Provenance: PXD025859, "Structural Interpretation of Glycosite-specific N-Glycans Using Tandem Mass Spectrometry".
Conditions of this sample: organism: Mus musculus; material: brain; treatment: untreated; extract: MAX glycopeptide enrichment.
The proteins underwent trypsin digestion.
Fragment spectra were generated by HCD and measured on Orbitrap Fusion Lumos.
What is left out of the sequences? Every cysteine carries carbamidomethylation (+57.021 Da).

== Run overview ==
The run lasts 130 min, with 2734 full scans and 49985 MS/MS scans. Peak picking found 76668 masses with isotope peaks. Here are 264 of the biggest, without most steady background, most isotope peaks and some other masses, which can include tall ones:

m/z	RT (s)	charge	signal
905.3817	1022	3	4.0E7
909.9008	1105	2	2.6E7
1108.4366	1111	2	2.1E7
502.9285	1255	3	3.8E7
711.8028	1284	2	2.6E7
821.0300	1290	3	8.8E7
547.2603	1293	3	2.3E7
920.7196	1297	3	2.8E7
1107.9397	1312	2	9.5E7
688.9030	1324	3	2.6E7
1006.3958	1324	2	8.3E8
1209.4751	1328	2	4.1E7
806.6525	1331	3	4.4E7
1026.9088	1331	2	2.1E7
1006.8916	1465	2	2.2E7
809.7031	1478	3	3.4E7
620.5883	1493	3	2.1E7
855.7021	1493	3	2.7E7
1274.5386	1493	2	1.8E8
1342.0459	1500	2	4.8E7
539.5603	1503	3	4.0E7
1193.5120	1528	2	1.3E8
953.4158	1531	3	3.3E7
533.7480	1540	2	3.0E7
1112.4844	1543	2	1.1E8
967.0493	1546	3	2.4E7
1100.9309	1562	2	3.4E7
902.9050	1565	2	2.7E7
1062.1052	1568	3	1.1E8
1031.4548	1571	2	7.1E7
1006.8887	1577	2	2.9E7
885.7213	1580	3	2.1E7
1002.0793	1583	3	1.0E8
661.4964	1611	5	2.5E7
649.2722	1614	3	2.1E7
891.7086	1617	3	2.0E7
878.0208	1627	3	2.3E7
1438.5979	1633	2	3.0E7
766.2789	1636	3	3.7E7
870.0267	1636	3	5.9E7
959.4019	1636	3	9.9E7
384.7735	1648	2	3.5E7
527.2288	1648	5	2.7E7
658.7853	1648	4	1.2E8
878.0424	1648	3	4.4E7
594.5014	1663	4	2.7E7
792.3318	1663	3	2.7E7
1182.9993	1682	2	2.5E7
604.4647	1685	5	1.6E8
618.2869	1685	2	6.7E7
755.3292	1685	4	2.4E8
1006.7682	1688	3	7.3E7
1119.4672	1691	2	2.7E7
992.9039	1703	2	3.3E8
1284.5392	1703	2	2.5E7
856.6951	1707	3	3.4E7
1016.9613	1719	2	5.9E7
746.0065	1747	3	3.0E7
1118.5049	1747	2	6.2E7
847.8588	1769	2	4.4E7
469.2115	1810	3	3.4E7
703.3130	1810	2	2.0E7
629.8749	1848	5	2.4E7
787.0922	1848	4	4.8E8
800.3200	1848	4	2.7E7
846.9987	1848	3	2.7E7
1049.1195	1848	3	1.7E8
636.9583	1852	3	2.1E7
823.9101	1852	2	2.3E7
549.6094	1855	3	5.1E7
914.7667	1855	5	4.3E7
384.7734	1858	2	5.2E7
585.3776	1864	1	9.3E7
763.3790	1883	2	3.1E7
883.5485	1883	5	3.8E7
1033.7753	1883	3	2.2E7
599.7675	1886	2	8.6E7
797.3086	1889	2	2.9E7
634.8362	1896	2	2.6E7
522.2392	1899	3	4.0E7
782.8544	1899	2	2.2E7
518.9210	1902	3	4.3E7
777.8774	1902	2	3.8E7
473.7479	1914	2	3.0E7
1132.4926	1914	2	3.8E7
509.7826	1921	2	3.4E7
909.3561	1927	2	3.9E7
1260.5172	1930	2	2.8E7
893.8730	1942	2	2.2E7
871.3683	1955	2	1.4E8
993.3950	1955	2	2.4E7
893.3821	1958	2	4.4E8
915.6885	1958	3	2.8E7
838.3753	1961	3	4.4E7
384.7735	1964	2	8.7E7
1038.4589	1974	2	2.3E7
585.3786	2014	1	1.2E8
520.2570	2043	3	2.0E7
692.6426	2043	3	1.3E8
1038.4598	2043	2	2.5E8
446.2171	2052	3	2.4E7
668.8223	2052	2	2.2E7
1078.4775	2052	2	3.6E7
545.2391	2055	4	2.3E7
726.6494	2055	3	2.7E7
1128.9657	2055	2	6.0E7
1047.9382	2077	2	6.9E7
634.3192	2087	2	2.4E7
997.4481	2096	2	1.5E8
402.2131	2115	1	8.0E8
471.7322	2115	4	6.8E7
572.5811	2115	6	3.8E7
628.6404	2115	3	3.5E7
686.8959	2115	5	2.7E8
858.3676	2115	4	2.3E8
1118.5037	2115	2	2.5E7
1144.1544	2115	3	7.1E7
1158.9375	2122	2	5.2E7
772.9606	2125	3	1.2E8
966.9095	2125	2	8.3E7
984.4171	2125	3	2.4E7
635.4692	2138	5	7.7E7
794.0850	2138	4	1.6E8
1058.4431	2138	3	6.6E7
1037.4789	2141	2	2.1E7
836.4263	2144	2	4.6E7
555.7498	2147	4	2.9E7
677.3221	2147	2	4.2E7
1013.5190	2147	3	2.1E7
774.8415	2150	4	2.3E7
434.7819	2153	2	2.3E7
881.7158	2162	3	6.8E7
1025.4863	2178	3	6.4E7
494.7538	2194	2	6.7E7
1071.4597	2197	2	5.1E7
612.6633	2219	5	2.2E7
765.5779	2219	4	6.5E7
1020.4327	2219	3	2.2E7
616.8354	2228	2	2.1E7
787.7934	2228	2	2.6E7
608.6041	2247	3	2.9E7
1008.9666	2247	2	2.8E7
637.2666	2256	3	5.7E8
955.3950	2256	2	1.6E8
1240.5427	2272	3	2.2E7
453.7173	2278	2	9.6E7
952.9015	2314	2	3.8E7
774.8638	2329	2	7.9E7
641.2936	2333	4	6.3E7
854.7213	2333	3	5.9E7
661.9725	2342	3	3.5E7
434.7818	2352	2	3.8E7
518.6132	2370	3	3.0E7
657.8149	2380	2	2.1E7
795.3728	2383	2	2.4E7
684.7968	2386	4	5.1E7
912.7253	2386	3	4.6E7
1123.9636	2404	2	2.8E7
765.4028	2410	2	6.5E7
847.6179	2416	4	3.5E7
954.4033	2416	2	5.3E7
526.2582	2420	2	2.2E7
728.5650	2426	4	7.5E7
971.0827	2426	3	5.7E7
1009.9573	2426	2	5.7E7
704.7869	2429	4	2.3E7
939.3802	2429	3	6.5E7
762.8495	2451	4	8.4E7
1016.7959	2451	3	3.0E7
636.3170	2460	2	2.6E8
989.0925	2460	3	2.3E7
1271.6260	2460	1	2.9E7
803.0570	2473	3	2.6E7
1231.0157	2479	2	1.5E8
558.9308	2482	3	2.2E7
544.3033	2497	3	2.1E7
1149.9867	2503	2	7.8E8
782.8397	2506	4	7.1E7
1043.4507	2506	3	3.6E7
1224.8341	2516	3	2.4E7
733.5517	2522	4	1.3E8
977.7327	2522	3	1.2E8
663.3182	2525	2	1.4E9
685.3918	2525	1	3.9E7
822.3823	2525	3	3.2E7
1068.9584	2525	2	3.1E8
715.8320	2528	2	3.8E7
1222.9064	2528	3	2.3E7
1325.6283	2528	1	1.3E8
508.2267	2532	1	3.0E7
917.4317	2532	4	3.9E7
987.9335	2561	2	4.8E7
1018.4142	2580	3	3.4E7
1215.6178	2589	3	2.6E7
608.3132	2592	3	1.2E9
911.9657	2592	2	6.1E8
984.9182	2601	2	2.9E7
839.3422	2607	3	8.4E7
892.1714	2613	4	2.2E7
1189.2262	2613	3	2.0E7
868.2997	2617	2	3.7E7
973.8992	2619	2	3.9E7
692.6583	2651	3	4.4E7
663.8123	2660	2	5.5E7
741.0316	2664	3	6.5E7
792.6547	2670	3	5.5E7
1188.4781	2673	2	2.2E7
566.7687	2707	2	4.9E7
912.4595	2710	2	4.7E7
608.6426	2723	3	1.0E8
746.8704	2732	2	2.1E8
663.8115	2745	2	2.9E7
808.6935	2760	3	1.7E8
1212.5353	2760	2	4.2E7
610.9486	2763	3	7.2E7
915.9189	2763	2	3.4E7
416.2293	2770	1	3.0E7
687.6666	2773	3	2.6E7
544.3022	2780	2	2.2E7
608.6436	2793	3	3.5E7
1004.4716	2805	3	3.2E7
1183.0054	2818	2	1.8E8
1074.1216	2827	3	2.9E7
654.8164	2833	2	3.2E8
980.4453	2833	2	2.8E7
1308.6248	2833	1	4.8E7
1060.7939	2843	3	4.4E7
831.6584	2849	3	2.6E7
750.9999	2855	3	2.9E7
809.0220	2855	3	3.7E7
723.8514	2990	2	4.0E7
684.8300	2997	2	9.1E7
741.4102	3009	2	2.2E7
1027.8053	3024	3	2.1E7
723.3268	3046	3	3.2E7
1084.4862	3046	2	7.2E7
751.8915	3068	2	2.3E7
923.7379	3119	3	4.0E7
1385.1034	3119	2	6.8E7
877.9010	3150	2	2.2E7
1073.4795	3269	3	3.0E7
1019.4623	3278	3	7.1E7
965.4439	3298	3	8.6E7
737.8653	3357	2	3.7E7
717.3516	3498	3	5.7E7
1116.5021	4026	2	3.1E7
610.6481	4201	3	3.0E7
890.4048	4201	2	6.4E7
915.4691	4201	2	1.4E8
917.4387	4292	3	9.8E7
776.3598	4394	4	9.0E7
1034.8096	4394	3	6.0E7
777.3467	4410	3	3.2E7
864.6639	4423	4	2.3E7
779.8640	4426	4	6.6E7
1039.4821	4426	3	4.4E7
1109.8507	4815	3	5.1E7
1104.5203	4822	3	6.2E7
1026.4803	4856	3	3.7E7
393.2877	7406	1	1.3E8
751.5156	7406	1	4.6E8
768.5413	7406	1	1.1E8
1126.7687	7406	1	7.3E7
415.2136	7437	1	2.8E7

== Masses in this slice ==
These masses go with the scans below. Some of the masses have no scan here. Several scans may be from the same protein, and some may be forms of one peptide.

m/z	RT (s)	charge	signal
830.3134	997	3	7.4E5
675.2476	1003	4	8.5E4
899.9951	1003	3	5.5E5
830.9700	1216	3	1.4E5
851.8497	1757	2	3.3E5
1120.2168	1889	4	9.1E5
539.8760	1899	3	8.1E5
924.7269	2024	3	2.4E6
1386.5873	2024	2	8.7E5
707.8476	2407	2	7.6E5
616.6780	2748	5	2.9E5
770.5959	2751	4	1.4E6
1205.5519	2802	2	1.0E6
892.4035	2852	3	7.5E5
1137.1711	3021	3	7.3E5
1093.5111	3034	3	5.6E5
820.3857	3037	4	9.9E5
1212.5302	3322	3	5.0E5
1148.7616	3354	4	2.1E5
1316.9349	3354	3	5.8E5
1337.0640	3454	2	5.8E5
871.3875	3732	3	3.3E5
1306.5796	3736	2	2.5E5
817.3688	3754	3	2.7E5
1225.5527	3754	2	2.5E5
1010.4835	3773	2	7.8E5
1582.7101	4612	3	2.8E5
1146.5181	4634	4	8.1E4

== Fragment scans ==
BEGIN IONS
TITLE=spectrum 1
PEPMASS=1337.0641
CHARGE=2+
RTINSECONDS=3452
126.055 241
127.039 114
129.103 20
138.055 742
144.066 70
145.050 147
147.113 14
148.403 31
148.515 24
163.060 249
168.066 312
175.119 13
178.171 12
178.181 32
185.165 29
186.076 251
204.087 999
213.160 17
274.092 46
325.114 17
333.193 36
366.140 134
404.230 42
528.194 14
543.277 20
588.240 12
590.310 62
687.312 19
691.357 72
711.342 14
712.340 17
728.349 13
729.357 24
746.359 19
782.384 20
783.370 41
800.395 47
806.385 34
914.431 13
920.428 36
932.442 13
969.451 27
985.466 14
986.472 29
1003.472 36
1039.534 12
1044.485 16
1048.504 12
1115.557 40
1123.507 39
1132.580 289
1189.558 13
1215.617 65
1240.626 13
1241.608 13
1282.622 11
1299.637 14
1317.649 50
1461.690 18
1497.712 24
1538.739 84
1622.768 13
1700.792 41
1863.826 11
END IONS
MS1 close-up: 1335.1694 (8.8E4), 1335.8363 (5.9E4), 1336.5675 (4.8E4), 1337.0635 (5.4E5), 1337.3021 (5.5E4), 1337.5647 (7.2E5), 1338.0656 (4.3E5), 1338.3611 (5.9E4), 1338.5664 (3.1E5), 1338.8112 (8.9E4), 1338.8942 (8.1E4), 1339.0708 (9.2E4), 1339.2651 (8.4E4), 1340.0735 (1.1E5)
Matched peaks: 129.103 (y1-18), 138.055 (oxonium HexNAc fragment), 144.066 (oxonium HexNAc fragment), 147.113 (y1), 168.066 (oxonium HexNAc-2H2O), 185.165 (a2), 186.076 (oxonium HexNAc-H2O), 204.087 (oxonium HexNAc), 213.160 (b2), 333.193 (y2), 366.140 (oxonium HexHexNAc), 404.230 (y3), 528.194 (oxonium Hex2HexNAc), 543.277 (b5), 590.310 (y4), 691.357 (y5), 711.342 (b6-18), 729.357 (b6), 782.384 (b7-18), 783.370 (b7-17), 800.395 (b7), 806.385 (y6), 920.428 (y7), 969.451 (b8-17), 986.472 (b8), 1132.580 (Y0), 1538.739 (Y2), 1700.792 (Y3)
Top hit: VIN[+1540.5285]DTWAWK
Confidence in the match: probable
Source protein: Hypoxia up-regulated protein 1 (Hyou1, Q9JKR6)

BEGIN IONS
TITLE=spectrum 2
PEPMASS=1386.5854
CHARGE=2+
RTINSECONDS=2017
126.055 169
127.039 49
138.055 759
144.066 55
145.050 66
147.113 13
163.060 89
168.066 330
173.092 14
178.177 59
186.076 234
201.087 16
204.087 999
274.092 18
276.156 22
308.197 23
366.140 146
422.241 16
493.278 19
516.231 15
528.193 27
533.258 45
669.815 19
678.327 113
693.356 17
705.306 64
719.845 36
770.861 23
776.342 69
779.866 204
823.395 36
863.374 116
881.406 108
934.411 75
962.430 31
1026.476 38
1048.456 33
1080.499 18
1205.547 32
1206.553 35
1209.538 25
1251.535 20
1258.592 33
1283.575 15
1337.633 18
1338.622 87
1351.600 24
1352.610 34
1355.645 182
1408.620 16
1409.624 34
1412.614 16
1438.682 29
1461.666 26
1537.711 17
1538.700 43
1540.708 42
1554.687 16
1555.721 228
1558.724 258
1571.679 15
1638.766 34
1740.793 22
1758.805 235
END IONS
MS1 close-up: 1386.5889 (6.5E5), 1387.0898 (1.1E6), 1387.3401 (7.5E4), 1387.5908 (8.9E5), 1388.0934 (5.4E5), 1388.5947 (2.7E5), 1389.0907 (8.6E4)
Matched peaks: 138.055 (oxonium HexNAc fragment), 144.066 (oxonium HexNAc fragment), 147.113 (y1), 168.066 (oxonium HexNAc-2H2O), 173.092 (a2), 186.076 (oxonium HexNAc-H2O), 201.087 (b2), 204.087 (oxonium HexNAc), 276.156 (y2), 308.197 (int. PPL), 366.140 (oxonium HexHexNAc), 422.241 (int. PPLN), 493.278 (int. PPLNA), 516.231 (y4-17), 528.193 (oxonium Hex2HexNAc), 533.258 (y4), 669.815 (y13-17^2+), 678.327 (y13^2+), 693.356 (b7), 705.306 (y6), 776.342 (y7), 863.374 (y8), 934.411 (y9), 1048.456 (y10), 1258.592 (y12), 1337.633 (y13-18), 1338.622 (y13-17), 1355.645 (y13), 1409.624 (b14), 1555.721 (Y0), 1758.805 (Y1)
Top hit: AEPPLN[+1216.4229]ASAGDQEEK
Confidence in the match: probable
Source protein: Hypoxia up-regulated protein 1 (Hyou1, Q9JKR6)

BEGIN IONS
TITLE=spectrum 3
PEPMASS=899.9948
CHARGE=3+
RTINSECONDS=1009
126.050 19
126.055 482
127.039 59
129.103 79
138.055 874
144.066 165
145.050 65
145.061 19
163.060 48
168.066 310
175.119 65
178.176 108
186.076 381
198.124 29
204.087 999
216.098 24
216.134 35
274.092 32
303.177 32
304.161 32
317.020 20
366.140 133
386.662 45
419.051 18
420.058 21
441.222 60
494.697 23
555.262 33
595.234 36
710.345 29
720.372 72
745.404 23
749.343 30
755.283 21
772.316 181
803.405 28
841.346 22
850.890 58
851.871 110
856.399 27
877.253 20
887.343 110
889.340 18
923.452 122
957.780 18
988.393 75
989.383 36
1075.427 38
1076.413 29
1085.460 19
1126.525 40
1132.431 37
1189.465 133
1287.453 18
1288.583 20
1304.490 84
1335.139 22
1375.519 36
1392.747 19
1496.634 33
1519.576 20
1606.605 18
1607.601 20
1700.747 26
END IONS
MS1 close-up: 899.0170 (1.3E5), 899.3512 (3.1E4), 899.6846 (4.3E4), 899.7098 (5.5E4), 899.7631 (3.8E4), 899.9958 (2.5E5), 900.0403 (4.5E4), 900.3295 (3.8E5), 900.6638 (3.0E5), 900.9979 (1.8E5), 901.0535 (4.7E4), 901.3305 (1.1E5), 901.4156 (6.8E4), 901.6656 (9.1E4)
Matched peaks: 175.119 (y1), 198.124 (b2-18), 216.134 (b2), 304.161 (y2), 386.662 (y6^2+), 441.222 (y3), 494.697 (y8^2+), 555.262 (y4), 595.234 (y11^2+), 755.283 (y6-17), 772.316 (y6), 877.253 (b7), 887.343 (y7), 988.393 (y8), 1075.427 (y9), 1132.431 (y10), 1189.465 (y11), 1287.453 (y12-17), 1304.490 (y12), 1375.519 (y13), 1519.576 (y15), 1606.605 (y16), 1607.601 (y16 13C)
Top hit: KSS[+79.9663]CSSCSQSGSADGGSTN[+0.9840]GCNHER
Confidence in the match: probable
Source protein: Small G protein signaling modulator 1 (Sgsm1, Q8BPQ7)

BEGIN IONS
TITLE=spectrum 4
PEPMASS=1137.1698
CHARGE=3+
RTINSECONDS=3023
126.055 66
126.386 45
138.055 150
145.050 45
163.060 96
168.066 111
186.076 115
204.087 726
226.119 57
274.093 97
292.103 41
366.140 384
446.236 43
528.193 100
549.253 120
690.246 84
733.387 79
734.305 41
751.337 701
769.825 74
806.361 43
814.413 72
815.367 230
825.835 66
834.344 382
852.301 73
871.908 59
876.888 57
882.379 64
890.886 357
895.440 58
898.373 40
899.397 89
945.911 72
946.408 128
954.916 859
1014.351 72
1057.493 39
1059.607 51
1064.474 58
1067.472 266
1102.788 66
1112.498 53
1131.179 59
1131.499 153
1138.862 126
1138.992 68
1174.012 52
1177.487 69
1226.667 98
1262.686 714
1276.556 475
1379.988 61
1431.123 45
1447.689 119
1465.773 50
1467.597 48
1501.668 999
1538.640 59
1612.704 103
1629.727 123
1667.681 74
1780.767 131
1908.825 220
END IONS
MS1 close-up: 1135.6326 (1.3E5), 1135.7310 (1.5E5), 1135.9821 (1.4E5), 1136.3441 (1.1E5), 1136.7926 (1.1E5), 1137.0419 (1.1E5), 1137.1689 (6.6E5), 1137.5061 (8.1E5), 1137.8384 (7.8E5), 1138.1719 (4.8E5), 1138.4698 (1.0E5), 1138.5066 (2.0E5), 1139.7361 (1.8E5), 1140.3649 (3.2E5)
Matched peaks: 226.119 (int. QP), 528.193 (int. PDGEE), 549.253 (y5), 734.305 (b13^2+), 751.337 (y14^2+), 769.825 (b14^2+), 806.361 (y15-18^2+), 815.367 (y15^2+), 825.835 (b15-17^2+), 834.344 (b15^2+), 871.908 (y16^2+), 882.379 (b16-17^2+), 890.886 (b16^2+), 945.911 (b17-18^2+), 946.408 (b17-17^2+), 954.916 (b17^2+), 1064.474 (y10), 1067.472 (b19^2+), 1131.499 (precursor-17^3+), 1276.556 (y12), 1431.123 (b26^2+), 1467.597 (b13), 1501.668 (y14), 1538.640 (b14), 1612.704 (y15-17), 1629.727 (y15), 1667.681 (b15), 1780.767 (b16), 1908.825 (b17)
Top hit: LQGEHSQNGEEEEAEIQPQPDGEESISDAEK
Confidence in the match: probable
Source protein: RILP-like protein 1 (Rilpl1, Q9JJC6)

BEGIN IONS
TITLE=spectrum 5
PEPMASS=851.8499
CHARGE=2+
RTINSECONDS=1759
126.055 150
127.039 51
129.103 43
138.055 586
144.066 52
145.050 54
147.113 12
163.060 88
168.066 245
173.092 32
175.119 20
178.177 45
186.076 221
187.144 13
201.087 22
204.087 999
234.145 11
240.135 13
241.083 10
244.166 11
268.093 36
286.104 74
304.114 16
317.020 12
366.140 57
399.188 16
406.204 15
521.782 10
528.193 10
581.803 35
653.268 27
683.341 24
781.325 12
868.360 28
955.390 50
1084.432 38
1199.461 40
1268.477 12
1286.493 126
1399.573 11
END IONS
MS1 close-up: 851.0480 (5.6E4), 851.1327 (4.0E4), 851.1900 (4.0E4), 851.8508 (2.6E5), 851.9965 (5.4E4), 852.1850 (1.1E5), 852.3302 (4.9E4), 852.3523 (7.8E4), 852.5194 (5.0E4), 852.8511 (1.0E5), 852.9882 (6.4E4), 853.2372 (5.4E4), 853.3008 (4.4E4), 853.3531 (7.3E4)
Matched peaks: 175.119 (y1), 286.104 (b3-18), 304.114 (b3), 399.188 (b4-18), 406.204 (y4), 653.268 (y6), 781.325 (y7), 868.360 (y8), 955.390 (y9), 1084.432 (y10), 1199.461 (y11), 1268.477 (y12-18), 1286.493 (y12), 1399.573 (y13)
Top hit: DSTISN[+0.9840]ESSQSCSSGR
Confidence in the match: probable
Source protein: Small G protein signaling modulator 1 (Sgsm1, Q8BPQ7)

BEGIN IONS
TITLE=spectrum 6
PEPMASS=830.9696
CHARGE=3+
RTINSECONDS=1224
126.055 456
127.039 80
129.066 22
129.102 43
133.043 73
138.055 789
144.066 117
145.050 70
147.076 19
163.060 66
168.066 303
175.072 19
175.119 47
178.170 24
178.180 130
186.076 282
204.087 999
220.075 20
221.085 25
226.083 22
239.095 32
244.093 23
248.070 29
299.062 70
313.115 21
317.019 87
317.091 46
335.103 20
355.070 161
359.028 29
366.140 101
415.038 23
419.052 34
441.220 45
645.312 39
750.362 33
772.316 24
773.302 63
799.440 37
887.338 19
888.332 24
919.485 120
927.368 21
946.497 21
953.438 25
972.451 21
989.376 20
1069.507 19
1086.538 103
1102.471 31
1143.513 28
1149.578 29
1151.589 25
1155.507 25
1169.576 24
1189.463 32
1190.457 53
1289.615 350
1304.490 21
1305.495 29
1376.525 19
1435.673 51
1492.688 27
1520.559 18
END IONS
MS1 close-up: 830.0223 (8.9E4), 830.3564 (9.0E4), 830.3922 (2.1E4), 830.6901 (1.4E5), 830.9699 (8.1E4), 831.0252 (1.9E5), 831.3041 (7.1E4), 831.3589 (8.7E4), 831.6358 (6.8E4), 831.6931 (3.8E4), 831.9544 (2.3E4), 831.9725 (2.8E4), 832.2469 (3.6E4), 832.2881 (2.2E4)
Matched peaks: 133.043 (C(cam) immonium), 147.076 (a2), 175.072 (b2), 175.119 (y1), 317.091 (b3-18), 335.103 (b3), 441.220 (y3), 773.302 (y6), 888.332 (y7), 989.376 (y8), 1190.457 (y11), 1305.495 (y12), 1376.525 (y13), 1520.559 (y15)
Top hit: SSCSSCSQSGSADGGSTN[+0.9840]GCN[+0.9840]HER
Confidence in the match: probable
Source protein: Small G protein signaling modulator 1 (Sgsm1, Q8BPQ7)

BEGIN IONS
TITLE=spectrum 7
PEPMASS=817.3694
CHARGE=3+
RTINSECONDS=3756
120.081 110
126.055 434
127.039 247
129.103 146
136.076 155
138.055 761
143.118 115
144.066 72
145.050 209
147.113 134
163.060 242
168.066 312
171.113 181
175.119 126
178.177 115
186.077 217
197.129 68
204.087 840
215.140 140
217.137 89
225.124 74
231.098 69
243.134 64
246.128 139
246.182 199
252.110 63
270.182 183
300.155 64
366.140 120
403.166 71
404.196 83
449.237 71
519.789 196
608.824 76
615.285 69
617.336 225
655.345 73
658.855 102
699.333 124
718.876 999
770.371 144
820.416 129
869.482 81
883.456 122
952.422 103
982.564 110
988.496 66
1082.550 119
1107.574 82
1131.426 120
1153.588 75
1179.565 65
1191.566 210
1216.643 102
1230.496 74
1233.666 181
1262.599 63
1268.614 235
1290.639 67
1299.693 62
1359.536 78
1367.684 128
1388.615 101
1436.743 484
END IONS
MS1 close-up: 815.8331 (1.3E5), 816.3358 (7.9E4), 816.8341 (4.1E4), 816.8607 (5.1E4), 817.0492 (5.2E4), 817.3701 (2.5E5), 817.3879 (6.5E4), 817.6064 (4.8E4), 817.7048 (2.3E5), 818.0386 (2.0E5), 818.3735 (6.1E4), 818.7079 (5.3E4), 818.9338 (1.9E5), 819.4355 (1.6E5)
Matched peaks: 120.081 (F immonium), 129.103 (y1-18), 138.055 (oxonium HexNAc fragment), 144.066 (oxonium HexNAc fragment), 147.113 (y1), 168.066 (oxonium HexNAc-2H2O), 186.077 (oxonium HexNAc-H2O), 197.129 (int. LT-18), 204.087 (oxonium HexNAc), 215.140 (int. LT), 246.128 (y4-17^2+), 246.182 (y2), 252.110 (b2), 366.140 (oxonium HexHexNAc), 617.336 (Y0^2+), 655.345 (y5), 718.876 (Y1^2+), 820.416 (Y2^2+), 869.482 (y7), 982.564 (y8), 988.496 (b8), 1233.666 (Y0), 1436.743 (Y1)
Top hit: HN[+1216.4229]LTIFFDVK
Confidence in the match: probable
Source protein: Glycerophosphodiester phosphodiesterase 1 (Gde1, Q9JL56)

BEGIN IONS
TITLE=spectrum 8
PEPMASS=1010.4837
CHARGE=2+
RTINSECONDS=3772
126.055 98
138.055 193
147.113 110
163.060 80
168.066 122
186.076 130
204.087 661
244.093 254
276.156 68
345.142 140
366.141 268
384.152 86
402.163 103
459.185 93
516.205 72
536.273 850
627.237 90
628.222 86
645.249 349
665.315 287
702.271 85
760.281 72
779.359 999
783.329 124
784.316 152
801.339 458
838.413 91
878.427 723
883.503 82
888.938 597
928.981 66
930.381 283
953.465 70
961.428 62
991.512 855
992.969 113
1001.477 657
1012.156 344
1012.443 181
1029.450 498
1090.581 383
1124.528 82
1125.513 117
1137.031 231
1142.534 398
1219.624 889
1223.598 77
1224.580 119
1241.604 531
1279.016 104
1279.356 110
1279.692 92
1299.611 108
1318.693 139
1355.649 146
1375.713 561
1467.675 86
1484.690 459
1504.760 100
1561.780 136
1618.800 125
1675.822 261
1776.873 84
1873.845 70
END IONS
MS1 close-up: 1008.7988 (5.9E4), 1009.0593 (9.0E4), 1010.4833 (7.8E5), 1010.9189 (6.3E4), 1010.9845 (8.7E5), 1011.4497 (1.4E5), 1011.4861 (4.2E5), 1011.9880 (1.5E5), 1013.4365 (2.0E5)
Matched peaks: 147.113 (y1), 244.093 (b2), 276.156 (y2), 345.142 (b3), 384.152 (b4-18), 402.163 (b4), 459.185 (b5), 516.205 (b6), 536.273 (y4), 627.237 (b7-18), 628.222 (b7-17), 645.249 (b7), 665.315 (y5), 702.271 (b8), 779.359 (y6), 783.329 (b9-18), 784.316 (b9-17), 801.339 (b9), 838.413 (y16^2+), 878.427 (y7), 888.938 (y17^2+), 930.381 (b10), 953.465 (y18^2+), 991.512 (y8), 1001.477 (precursor-18^2+), 1029.450 (b11), 1090.581 (y9), 1124.528 (b12-18), 1125.513 (b12-17), 1142.534 (b12), 1219.624 (y10), 1223.598 (b13-18), 1224.580 (b13-17), 1241.604 (b13), 1318.693 (y11), 1355.649 (b14), 1375.713 (y12), 1467.675 (b15-17), 1484.690 (b15), 1504.760 (y13), 1561.780 (y14), 1618.800 (y15), 1675.822 (y16), 1776.873 (y17), 1873.845 (b18)
Top hit: NETGGGEGVEVLVNEPYEK
Confidence in the match: secure
Source protein: Phosphatidylinositol transfer protein alpha isoform (Pitpna, P53810)

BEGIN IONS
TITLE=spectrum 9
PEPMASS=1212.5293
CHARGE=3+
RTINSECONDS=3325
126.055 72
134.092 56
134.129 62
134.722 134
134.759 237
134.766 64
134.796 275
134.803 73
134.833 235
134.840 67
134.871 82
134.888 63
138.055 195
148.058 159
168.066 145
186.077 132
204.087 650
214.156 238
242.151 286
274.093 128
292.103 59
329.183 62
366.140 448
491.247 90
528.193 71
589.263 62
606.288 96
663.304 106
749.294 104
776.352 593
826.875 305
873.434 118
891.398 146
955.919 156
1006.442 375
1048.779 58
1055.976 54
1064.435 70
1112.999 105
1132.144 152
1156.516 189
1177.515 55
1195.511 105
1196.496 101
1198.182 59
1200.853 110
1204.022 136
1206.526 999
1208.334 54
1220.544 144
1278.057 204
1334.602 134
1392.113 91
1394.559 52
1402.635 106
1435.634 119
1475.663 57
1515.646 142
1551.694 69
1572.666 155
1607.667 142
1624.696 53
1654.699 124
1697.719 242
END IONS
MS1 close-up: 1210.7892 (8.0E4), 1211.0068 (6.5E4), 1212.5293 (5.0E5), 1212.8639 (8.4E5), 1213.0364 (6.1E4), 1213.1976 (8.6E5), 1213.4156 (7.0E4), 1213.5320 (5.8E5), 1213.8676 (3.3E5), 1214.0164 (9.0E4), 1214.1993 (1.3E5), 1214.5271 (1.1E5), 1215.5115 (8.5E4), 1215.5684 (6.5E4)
Matched peaks: 214.156 (a2), 242.151 (b2), 329.183 (b3), 491.247 (y4), 589.263 (b5-17), 606.288 (b5), 663.304 (y12^2+), 749.294 (b6-17), 776.352 (y14^2+), 826.875 (y15^2+), 873.434 (y8), 891.398 (y16^2+), 955.919 (y17^2+), 1006.442 (y18^2+), 1055.976 (y19^2+), 1064.435 (b9-17), 1112.999 (y20^2+), 1132.144 (y30^3+), 1156.516 (y21^2+), 1196.496 (b10), 1206.526 (precursor-18^3+), 1220.544 (y22^2+), 1278.057 (y23^2+), 1334.602 (y24^2+), 1392.113 (y25^2+), 1394.559 (b12-17), 1435.634 (y26^2+), 1515.646 (b27^2+), 1551.694 (y14), 1572.666 (y28^2+), 1607.667 (b14-17), 1624.696 (b14), 1697.719 (y30^2+)
Top hit: QISYNCSDLDQSNVTEETPEGEEHPVADTENK
Confidence in the match: secure
Source protein: SERPINE1 mRNA-binding protein 1 (Serbp1, Q9CY58)

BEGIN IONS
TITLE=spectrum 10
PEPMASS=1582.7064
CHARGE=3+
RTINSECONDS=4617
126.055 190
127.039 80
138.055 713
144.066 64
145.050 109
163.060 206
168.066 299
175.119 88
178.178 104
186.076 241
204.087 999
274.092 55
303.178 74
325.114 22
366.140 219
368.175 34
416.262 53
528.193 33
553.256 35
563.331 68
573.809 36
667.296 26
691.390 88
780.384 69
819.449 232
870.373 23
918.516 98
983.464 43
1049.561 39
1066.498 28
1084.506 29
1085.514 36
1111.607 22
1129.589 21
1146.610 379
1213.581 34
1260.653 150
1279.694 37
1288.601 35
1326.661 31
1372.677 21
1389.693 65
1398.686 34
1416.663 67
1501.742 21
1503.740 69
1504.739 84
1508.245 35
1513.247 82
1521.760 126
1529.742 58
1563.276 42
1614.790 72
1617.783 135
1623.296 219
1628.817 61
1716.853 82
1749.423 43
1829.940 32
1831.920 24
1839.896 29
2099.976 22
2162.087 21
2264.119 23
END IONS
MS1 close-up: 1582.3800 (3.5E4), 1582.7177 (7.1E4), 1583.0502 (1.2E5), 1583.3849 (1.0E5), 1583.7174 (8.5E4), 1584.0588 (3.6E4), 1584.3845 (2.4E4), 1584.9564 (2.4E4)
Matched peaks: none made
Top hit: no confident match

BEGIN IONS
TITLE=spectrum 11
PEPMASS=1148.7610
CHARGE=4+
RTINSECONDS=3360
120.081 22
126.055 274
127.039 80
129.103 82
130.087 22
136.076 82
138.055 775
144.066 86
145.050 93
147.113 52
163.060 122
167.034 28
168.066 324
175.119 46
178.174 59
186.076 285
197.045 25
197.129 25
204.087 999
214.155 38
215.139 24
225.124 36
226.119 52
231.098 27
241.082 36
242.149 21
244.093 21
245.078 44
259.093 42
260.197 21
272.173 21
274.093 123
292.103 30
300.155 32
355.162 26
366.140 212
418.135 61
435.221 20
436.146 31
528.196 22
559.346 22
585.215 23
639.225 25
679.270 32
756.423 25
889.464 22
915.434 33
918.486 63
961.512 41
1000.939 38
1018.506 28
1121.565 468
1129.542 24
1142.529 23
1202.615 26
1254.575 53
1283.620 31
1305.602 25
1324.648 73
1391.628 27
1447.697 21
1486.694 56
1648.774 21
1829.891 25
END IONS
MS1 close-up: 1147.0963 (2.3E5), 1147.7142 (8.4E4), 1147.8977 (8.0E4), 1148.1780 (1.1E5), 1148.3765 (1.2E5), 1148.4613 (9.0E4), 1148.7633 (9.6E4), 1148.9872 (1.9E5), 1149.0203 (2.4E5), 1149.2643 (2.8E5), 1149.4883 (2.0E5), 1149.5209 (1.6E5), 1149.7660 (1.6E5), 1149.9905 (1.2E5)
Relative to scan 9, this peptide measures about 956.45 Da heavier. The peaks in common include scan 9's b2. Shifted by that mass, divided by the ion's charge: scan 9's y4 to 1447.697 (y12 here), y8 to 1829.891 (y16 here), y14^2+ to 1254.575 (y22^2+ here).
Matched peaks: 129.103 (y1-18), 130.087 (y1-17), 136.076 (Y immonium), 147.113 (y1), 214.155 (a2), 225.124 (b2-17), 242.149 (b2), 915.434 (y16^2+), 1254.575 (y22^2+), 1447.697 (y12), 1829.891 (y16)
Top hit: QISYNCSDLDQSNVTEETPEGEEHPVADTENKENEVEEVK
Confidence in the match: uncertain
Source protein: SERPINE1 mRNA-binding protein 1 (Serbp1, Q9CY58), if the peptide is right

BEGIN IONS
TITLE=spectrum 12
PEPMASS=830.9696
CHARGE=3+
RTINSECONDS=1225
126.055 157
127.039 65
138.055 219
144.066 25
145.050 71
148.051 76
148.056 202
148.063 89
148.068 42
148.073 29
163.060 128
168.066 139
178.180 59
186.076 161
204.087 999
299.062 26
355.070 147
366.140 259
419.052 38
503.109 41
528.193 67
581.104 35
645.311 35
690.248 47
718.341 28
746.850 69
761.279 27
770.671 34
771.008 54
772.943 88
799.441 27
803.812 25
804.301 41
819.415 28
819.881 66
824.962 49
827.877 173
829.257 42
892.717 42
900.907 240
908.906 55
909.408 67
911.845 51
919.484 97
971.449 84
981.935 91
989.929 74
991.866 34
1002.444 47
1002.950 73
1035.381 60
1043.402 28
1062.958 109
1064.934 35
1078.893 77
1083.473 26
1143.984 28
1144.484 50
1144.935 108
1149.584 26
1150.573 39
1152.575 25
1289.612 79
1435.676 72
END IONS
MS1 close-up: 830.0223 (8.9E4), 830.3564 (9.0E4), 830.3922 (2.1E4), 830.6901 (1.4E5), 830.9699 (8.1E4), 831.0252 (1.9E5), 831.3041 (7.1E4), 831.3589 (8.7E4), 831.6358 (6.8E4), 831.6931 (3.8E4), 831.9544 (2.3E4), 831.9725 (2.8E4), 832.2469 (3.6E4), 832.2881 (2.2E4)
Matched peaks: 772.943 (y22^3+), 804.301 (y16^2+), 824.962 (precursor-18^3+), 911.845 (y18^2+), 991.866 (y19^2+), 1035.381 (y20^2+), 1078.893 (y21^2+)
Top hit: SSCSSCSQSGSADGGSTN[+0.9840]GCN[+0.9840]HER
Confidence in the match: outside chance
Other candidates: SSCSSCSQ[+0.9840]SGSADGGSTN[+0.9840]GCNHER - outside chance
The fragments leave the site open.
Source protein: Small G protein signaling modulator 1 (Sgsm1, Q8BPQ7), if the peptide is right

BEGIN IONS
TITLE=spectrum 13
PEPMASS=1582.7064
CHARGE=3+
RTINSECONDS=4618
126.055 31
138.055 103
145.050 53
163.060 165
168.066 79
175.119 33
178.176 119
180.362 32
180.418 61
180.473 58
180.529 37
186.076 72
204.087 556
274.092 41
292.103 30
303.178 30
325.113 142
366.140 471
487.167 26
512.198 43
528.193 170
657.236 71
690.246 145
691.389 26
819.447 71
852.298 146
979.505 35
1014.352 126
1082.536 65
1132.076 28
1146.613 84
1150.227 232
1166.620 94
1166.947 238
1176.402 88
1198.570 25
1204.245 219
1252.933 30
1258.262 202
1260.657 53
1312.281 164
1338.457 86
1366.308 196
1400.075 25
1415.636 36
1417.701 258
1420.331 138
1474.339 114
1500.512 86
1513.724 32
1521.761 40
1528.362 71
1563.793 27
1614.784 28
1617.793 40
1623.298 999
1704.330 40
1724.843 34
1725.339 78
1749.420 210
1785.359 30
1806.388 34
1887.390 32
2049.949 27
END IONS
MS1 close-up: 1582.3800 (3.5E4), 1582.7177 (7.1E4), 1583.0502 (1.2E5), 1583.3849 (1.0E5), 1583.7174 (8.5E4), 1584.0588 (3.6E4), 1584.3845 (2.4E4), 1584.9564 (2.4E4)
Matched peaks: 138.055 (oxonium HexNAc fragment), 168.066 (oxonium HexNAc-2H2O), 175.119 (y1), 186.076 (oxonium HexNAc-H2O), 204.087 (oxonium HexNAc), 303.178 (y2), 366.140 (oxonium HexHexNAc), 512.198 (oxonium HexHexNAcFuc), 528.193 (oxonium Hex2HexNAc), 691.389 (y5), 819.447 (y6), 979.505 (y16^2+), 1132.076 (y19^2+), 1146.613 (y9), 1204.245 (Y2+Fuc^3+), 1260.657 (y10), 1617.793 (y13), 1704.330 (Y1+Fuc^2+)
Top hit: VM[+15.9949]HGGANITGFQIVNNENPMVQQFIQR with an N-glycan of about 1687 Da, composition not settled, taking the precursor as the M+1 isotope peak
Confidence in the match: probable
Source protein: Glutamate receptor 3 (Gria3, Q9Z2W9)

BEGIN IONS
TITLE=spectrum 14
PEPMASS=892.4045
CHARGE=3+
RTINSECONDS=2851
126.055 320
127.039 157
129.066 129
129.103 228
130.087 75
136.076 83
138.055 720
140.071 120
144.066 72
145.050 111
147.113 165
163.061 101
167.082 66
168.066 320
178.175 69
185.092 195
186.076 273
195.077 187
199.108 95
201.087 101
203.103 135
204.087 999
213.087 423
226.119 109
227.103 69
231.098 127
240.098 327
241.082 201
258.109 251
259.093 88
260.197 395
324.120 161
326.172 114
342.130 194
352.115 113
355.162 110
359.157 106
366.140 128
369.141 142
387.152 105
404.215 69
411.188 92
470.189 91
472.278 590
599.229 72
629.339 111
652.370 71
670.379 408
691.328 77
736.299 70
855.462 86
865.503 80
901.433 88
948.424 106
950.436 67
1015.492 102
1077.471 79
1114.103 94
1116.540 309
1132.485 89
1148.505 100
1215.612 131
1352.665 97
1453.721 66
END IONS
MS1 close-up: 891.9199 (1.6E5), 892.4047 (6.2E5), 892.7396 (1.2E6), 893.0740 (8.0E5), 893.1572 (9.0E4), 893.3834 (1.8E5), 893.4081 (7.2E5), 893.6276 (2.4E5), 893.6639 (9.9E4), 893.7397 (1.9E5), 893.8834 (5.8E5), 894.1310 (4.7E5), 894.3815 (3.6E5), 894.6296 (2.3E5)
Matched peaks: 129.103 (y1-18), 130.087 (y1-17), 136.076 (Y immonium), 147.113 (y1), 203.103 (a2), 213.087 (b2-18), 231.098 (b2), 260.197 (y2), 326.172 (int. PDL), 342.130 (b3-18), 359.157 (int. TEQ), 369.141 (int. EQE-18), 387.152 (int. EQE), 411.188 (int. PTPD), 470.189 (b4-18), 472.278 (y4), 599.229 (b5-18), 652.370 (y6-18), 670.379 (y6), 855.462 (y8), 901.433 (y16^2+), 1015.492 (y9), 1116.540 (y10), 1215.612 (y11), 1352.665 (y12), 1453.721 (y13)
Top hit: ETEQEEQGQYTHVTCGQPTPDLK
Confidence in the match: secure
Source protein: Potassium voltage-gated channel subfamily A member 6 (Kcna6, Q61923)

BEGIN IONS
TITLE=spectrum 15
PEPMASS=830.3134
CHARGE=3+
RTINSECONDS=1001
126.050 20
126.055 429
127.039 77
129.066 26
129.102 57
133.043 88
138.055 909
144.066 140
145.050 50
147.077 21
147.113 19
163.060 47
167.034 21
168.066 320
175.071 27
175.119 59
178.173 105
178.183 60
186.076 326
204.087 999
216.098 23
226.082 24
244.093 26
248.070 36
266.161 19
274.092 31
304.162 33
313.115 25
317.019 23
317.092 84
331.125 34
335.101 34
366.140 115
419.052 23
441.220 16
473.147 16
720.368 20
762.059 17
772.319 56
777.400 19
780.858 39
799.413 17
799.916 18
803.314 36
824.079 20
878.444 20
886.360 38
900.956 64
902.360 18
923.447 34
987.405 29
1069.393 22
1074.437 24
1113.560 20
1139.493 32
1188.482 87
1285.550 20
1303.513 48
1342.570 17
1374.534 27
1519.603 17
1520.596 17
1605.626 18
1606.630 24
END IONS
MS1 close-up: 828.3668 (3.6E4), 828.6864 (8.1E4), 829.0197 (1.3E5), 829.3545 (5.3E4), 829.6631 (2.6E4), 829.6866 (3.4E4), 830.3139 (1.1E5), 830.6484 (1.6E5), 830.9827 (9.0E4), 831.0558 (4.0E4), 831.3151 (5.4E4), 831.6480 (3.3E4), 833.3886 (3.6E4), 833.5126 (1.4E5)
Compared with scan 6, the neutral mass is about 1.97 Da lighter. The peaks in common include that scan's b2, b3, y1 and y3. Shifted by that mass: that scan's y7 to 886.360, y8 to 987.405, y11 to 1188.482, y12 to 1303.513, y13 to 1374.534.
Matched peaks: 133.043 (C(cam) immonium), 147.077 (a2), 175.071 (b2), 175.119 (y1), 304.162 (y2), 317.092 (b3-18), 335.101 (b3), 441.220 (y3), 772.319 (y6), 803.314 (y16^2+), 886.360 (y7), 987.405 (y8), 1069.393 (y21-17^2+), 1074.437 (y9), 1188.482 (y11), 1303.513 (y12), 1374.534 (y13), 1605.626 (y16), 1606.630 (y16 13C)
Top hit: SSCSSCSQSGSADGGSTNGCNHER
Confidence in the match: probable
Source protein: Small G protein signaling modulator 1 (Sgsm1, Q8BPQ7)

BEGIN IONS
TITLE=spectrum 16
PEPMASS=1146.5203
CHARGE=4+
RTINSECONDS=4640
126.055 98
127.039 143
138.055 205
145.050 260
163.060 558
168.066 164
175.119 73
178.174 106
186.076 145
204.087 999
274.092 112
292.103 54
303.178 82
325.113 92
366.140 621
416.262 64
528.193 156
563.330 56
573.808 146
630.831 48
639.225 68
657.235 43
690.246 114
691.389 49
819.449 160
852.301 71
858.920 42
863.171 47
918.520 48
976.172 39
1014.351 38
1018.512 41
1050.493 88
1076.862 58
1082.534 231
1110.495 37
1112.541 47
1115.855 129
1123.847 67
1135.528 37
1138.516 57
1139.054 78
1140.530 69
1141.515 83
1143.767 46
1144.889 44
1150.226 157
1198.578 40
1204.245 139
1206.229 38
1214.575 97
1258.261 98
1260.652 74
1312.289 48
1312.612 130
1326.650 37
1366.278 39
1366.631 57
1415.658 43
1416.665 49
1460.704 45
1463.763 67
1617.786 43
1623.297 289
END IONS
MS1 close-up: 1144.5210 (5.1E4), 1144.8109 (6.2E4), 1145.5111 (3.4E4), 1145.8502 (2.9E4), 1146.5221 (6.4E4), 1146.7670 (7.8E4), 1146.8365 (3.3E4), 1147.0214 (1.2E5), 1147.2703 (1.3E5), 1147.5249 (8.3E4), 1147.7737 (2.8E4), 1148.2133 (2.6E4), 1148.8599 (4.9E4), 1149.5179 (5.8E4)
Matched peaks: 138.055 (oxonium HexNAc fragment), 168.066 (oxonium HexNAc-2H2O), 175.119 (y1), 186.076 (oxonium HexNAc-H2O), 204.087 (oxonium HexNAc), 303.178 (y2), 366.140 (oxonium HexHexNAc), 416.262 (y3), 528.193 (oxonium Hex2HexNAc), 563.330 (y4), 573.808 (y9^2+), 630.831 (y10^2+), 691.389 (y5), 819.449 (y6), 858.920 (y14^2+), 918.520 (y7), 1082.534 (Y1^3+), 1112.541 (b21^2+), 1150.226 (Y2^3+), 1204.245 (Y3^3+), 1258.261 (Y4^3+), 1260.652 (y10), 1312.289 (Y5^3+), 1312.612 (Y5^3+ 13C), 1617.786 (y13), 1623.297 (Y1^2+)
Top hit: VMHGGANITGFQIVNNENPMVQQFIQR plus an N-glycan near 1541 Da; its composition is open
Confidence in the match: probable
Source protein: Glutamate receptor 3 (Gria3, Q9Z2W9)

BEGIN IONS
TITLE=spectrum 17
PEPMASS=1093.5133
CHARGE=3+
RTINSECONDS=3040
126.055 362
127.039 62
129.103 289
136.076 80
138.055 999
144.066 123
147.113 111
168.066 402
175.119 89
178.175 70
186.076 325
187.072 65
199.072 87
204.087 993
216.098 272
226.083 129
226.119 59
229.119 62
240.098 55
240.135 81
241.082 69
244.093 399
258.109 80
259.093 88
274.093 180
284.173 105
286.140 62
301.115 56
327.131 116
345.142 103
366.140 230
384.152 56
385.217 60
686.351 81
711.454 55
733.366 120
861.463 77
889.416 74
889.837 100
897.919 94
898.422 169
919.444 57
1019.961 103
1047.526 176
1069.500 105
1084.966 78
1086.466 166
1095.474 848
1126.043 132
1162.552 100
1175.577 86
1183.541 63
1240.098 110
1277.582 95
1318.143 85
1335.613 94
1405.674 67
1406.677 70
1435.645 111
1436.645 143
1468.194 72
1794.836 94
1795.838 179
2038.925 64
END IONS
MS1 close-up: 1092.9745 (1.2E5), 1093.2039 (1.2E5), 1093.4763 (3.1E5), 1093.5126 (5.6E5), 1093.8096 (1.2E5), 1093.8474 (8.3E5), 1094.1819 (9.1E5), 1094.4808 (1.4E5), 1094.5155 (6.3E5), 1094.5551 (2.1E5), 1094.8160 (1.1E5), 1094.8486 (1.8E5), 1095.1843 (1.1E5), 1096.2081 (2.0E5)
Compared with scan 8, this peptide measures about 1258.57 Da heavier. The peaks in common include scan 8's b2, b3 and y1. Moved by the same mass: scan 8's y4 to 1794.836 (y15 here).
Matched peaks: 129.103 (y1-18), 136.076 (Y immonium), 147.113 (y1), 216.098 (a2), 226.083 (b2-18), 244.093 (b2), 284.173 (y2), 286.140 (int. EGV), 301.115 (int. GGGE), 327.131 (b3-18), 345.142 (b3), 384.152 (b4-18), 385.217 (y3), 733.366 (y6), 861.463 (y7), 889.416 (y15-17^2+), 897.919 (y15^2+), 898.422 (y15^2+ 13C), 1047.526 (y9), 1162.552 (y10), 1277.582 (y11), 1405.674 (y12), 1406.677 (y12 13C), 1794.836 (y15), 1795.838 (y15 13C)
Top hit: NETGGGEGVEVLVNEPYEKDDGEKGQYTHK
Confidence in the match: probable
Source protein: Phosphatidylinositol transfer protein alpha isoform (Pitpna, P53810)

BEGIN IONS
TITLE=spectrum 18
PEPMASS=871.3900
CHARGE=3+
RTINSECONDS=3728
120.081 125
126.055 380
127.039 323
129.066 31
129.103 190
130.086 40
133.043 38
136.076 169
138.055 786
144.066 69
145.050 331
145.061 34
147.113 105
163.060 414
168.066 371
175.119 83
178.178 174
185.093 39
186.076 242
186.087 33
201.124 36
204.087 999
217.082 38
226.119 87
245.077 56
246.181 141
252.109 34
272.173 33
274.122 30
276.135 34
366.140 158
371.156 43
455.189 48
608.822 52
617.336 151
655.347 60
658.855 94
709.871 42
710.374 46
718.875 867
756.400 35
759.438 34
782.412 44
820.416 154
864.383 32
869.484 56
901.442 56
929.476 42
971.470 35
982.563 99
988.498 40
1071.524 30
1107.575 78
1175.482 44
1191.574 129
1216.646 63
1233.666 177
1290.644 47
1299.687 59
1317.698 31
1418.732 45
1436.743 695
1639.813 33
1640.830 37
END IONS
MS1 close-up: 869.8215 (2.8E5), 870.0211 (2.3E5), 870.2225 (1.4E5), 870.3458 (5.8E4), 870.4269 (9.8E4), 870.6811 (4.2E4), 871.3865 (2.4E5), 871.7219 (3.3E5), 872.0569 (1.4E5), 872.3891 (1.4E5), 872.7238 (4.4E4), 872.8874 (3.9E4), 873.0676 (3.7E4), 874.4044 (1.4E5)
Matched peaks: 120.081 (F immonium), 129.103 (y1-18), 130.086 (y1-17), 138.055 (oxonium HexNAc fragment), 144.066 (oxonium HexNAc fragment), 147.113 (y1), 168.066 (oxonium HexNAc-2H2O), 186.076 (oxonium HexNAc-H2O), 204.087 (oxonium HexNAc), 246.181 (y2), 252.109 (b2), 366.140 (oxonium HexHexNAc), 617.336 (Y0^2+), 655.347 (y5), 718.875 (Y1^2+), 820.416 (Y2^2+), 869.484 (y7), 901.442 (Y3^2+), 971.470 (b8-17), 982.563 (y8), 988.498 (b8), 1233.666 (Y0), 1436.743 (Y1), 1639.813 (Y2), 1640.830 (Y2 13C)
Top hit: HN[+1378.4757]LTIFFDVK
Confidence in the match: probable
Source protein: Glycerophosphodiester phosphodiesterase 1 (Gde1, Q9JL56)

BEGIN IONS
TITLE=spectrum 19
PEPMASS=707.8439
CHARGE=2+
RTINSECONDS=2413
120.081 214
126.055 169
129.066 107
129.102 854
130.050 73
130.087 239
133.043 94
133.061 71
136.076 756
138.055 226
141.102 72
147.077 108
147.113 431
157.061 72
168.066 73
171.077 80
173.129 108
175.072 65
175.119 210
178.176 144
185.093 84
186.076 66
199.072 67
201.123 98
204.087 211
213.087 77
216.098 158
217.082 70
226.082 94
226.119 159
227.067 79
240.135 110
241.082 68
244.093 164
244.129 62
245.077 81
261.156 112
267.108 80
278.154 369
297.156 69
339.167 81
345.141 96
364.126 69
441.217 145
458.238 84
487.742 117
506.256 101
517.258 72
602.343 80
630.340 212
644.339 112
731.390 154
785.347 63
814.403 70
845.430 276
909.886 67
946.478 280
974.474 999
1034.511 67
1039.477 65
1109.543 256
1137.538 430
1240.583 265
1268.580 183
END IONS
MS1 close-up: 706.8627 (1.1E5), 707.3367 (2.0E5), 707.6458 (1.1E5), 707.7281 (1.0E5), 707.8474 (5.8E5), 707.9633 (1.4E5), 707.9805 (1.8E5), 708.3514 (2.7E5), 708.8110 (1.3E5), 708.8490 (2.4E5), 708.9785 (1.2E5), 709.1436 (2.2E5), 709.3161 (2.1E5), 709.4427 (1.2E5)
Matched peaks: 129.102 (y1-18), 130.087 (y1-17), 133.043 (a1), 136.076 (Y immonium), 147.113 (y1), 173.129 (int. TV-28), 201.123 (int. TV), 216.098 (int. TN), 226.082 (int. NE-18), 244.093 (int. NE), 278.154 (y2), 345.141 (int. TNE), 441.217 (y3), 487.742 (b8^2+), 517.258 (b4), 602.343 (a5), 630.340 (b5), 731.390 (b6), 785.347 (y6), 845.430 (b7), 946.478 (a8), 974.474 (b8), 1109.543 (a9), 1137.538 (b9), 1240.583 (a10), 1268.580 (b10)
Top hit: CRTVITNEYMK
Confidence in the match: secure
Source protein: Phosphatidylinositol transfer protein alpha isoform (Pitpna, P53810)

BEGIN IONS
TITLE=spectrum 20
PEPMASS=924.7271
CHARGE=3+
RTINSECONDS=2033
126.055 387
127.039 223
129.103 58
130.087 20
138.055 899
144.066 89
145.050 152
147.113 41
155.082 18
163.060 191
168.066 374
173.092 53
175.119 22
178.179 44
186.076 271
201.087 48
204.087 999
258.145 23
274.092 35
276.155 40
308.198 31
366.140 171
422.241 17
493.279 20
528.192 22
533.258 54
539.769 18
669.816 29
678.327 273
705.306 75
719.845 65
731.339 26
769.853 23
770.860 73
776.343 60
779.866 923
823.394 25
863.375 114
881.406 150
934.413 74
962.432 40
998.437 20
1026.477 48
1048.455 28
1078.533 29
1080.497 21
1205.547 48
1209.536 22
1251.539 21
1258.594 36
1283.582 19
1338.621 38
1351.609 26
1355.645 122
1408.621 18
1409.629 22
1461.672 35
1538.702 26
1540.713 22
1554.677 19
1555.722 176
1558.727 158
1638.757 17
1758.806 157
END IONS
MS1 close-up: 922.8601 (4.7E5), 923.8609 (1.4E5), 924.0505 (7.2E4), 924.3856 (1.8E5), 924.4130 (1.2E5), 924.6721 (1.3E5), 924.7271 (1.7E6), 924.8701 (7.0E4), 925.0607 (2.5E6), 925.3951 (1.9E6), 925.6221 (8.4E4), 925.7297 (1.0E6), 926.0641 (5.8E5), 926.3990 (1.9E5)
Matched peaks: 129.103 (y1-18), 130.087 (y1-17), 138.055 (oxonium HexNAc fragment), 144.066 (oxonium HexNAc fragment), 147.113 (y1), 168.066 (oxonium HexNAc-2H2O), 173.092 (a2), 186.076 (oxonium HexNAc-H2O), 201.087 (b2), 204.087 (oxonium HexNAc), 258.145 (y2-18), 276.155 (y2), 308.198 (int. PPL), 366.140 (oxonium HexHexNAc), 422.241 (int. PPLN), 493.279 (int. PPLNA), 528.192 (oxonium Hex2HexNAc), 533.258 (y4), 669.816 (y13-17^2+), 678.327 (y13^2+), 705.306 (y6), 776.343 (y7), 863.375 (y8), 934.413 (y9), 1048.455 (y10), 1258.594 (y12), 1338.621 (y13-17), 1355.645 (y13), 1409.629 (b14), 1555.722 (Y0), 1758.806 (Y1)
Top hit: AEPPLNASAGDQEEK with an N-glycan of about 1216 Da, composition not settled
Confidence in the match: probable
Source protein: Hypoxia up-regulated protein 1 (Hyou1, Q9JKR6)

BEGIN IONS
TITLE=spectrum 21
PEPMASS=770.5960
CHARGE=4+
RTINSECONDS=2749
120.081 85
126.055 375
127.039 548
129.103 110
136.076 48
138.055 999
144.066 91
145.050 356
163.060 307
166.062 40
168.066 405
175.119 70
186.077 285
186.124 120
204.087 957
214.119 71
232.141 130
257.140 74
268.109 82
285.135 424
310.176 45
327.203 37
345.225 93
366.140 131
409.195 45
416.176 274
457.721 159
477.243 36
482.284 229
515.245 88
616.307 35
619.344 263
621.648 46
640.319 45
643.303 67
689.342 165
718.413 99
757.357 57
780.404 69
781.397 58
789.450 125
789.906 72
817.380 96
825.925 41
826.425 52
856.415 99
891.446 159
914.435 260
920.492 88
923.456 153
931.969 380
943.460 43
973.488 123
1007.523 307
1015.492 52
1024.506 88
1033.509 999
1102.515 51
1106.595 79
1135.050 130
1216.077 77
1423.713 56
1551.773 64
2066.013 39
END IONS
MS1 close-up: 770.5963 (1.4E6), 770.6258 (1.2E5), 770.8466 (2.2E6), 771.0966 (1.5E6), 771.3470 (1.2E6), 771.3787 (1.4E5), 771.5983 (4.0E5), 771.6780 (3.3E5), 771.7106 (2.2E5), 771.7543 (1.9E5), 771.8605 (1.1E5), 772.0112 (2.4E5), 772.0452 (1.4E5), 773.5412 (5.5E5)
Matched peaks: 120.081 (F immonium), 138.055 (oxonium HexNAc fragment), 144.066 (oxonium HexNAc fragment), 168.066 (oxonium HexNAc-2H2O), 175.119 (y1), 186.077 (oxonium HexNAc-H2O), 186.124 (int. NV-28), 204.087 (oxonium HexNAc), 214.119 (int. NV), 232.141 (y2), 257.140 (a2), 285.135 (b2), 310.176 (y5^2+), 345.225 (y3), 366.140 (oxonium HexHexNAc), 416.176 (b3), 482.284 (y4), 515.245 (b4), 619.344 (y5), 621.648 (Y0^3+), 643.303 (b5), 689.342 (Y1^3+), 718.413 (y6), 781.397 (y14-17^2+), 789.450 (y7), 789.906 (y14^2+), 856.415 (b7), 920.492 (y8), 931.969 (Y0^2+), 1007.523 (y9), 1033.509 (Y1^2+), 1106.595 (y10), 1135.050 (Y2^2+), 1216.077 (Y3^2+), 2066.013 (Y1)
Top hit: FHMVQN[+1216.4229]VSMAVHHIGR
Confidence in the match: probable
Source protein: Plexin-D1 (Plxnd1, Q3UH93)

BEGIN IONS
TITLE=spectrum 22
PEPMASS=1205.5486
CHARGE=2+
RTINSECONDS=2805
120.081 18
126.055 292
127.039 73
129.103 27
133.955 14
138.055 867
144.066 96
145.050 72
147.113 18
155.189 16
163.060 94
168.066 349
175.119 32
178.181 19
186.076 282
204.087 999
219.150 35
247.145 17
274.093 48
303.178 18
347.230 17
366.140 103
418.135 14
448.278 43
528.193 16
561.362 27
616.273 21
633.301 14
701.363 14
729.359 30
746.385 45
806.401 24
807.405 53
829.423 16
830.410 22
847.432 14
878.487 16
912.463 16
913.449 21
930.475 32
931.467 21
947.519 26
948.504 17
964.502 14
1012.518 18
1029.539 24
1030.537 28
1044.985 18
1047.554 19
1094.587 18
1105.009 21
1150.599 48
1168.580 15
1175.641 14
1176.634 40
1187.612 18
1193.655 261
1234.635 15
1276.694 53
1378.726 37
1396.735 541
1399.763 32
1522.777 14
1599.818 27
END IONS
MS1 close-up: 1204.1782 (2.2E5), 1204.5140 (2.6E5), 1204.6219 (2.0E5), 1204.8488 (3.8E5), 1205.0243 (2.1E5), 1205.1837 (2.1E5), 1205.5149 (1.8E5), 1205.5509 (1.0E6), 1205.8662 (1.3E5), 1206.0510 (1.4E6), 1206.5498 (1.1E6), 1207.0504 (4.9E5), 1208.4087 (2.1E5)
Matched peaks: 120.081 (F immonium), 129.103 (y1-18), 138.055 (oxonium HexNAc fragment), 144.066 (oxonium HexNAc fragment), 147.113 (y1), 168.066 (oxonium HexNAc-2H2O), 186.076 (oxonium HexNAc-H2O), 204.087 (oxonium HexNAc), 219.150 (a2), 247.145 (b2), 347.230 (y3), 366.140 (oxonium HexHexNAc), 448.278 (y4), 528.193 (oxonium Hex2HexNAc), 561.362 (y5), 616.273 (b6-17), 633.301 (b6), 729.359 (b7-17), 746.385 (b7), 829.423 (b8-18), 830.410 (b8-17), 847.432 (b8), 930.475 (b9-18), 947.519 (y9), 1029.539 (b10-18), 1030.537 (b10-18 13C), 1047.554 (b10), 1094.587 (y10), 1193.655 (Y0), 1396.735 (Y1), 1599.818 (Y2)
Top hit: VFGSQNLTTVK plus an N-glycan near 1216 Da; its composition is open
Confidence in the match: probable
Source protein: Hypoxia up-regulated protein 1 (Hyou1, Q9JKR6)

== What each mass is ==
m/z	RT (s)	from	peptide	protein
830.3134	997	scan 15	SSCSSCSQSGSADGGSTNGCNHER	Sgsm1
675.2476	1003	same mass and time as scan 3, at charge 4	KSS[+79.9663]CSSCSQSGSADGGSTN[+0.9840]GCNHER	Sgsm1
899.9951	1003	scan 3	KSS[+79.9663]CSSCSQSGSADGGSTN[+0.9840]GCNHER	Sgsm1
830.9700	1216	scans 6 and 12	SSCSSCSQSGSADGGSTN[+0.9840]GCN[+0.9840]HER	Sgsm1
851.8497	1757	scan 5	DSTISN[+0.9840]ESSQSCSSGR	Sgsm1
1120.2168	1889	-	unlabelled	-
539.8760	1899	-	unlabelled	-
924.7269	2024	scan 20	AEPPLNASAGDQEEK, glycosylated (about 1216 Da of glycan, composition uncertain)	Hyou1
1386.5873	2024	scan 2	AEPPLN[+1216.4229]ASAGDQEEK	Hyou1
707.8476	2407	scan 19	CRTVITNEYMK	Pitpna
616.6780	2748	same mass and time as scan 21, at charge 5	FHMVQN[+1216.4229]VSMAVHHIGR	Plxnd1
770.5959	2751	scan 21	FHMVQN[+1216.4229]VSMAVHHIGR	Plxnd1
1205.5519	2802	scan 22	VFGSQNLTTVK, glycosylated (about 1216 Da of glycan, composition uncertain)	Hyou1
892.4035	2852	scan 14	ETEQEEQGQYTHVTCGQPTPDLK	Kcna6
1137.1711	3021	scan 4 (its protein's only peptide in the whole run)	LQGEHSQNGEEEEAEIQPQPDGEESISDAEK	Rilpl1 (rests on one peptide)
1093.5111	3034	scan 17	NETGGGEGVEVLVNEPYEKDDGEKGQYTHK	Pitpna
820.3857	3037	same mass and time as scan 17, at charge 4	NETGGGEGVEVLVNEPYEKDDGEKGQYTHK	Pitpna
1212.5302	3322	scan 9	QISYNCSDLDQSNVTEETPEGEEHPVADTENK	Serbp1
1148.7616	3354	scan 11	QISYNCSDLDQSNVTEETPEGEEHPVADTENKENEVEEVK (uncertain)	Serbp1, if the peptide is right
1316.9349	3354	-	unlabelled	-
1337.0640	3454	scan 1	VIN[+1540.5285]DTWAWK	Hyou1
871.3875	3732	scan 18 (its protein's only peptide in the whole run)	HN[+1378.4757]LTIFFDVK	Gde1 (rests on one peptide)
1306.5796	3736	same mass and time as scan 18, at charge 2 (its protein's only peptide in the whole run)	HN[+1378.4757]LTIFFDVK	Gde1 (rests on one peptide)
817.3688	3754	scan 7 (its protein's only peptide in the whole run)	HN[+1216.4229]LTIFFDVK	Gde1 (rests on one peptide)
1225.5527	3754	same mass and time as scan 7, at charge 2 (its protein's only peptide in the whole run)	HN[+1216.4229]LTIFFDVK	Gde1 (rests on one peptide)
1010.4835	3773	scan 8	NETGGGEGVEVLVNEPYEK	Pitpna
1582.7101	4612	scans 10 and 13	VM[+15.9949]HGGANITGFQIVNNENPMVQQFIQR plus an N-glycan near 1687 Da; its composition is open, taking the precursor as the M+1 isotope peak	Gria3
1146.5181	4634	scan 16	VMHGGANITGFQIVNNENPMVQQFIQR, glycosylated (about 1541 Da of glycan, composition uncertain)	Gria3

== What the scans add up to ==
- Scans 1, 2, 20 and 22: 3 peptides of Hypoxia up-regulated protein 1 (Hyou1, Q9JKR6). These scans cover residues 510-520, 860-868 and 926-940 of its 999 residues.
- Scans 3, 5, 6 and 15: 3 peptides of Small G protein signaling modulator 1 (Sgsm1, Q8BPQ7). These scans cover residues 453-477 and 645-660 of its 1093 residues. Scan 12 may belong here too.
- Scans 8, 17 and 19: 3 peptides of Phosphatidylinositol transfer protein alpha isoform (Pitpna, P53810). These scans cover residues 32-61 and 95-105 of its 271 residues.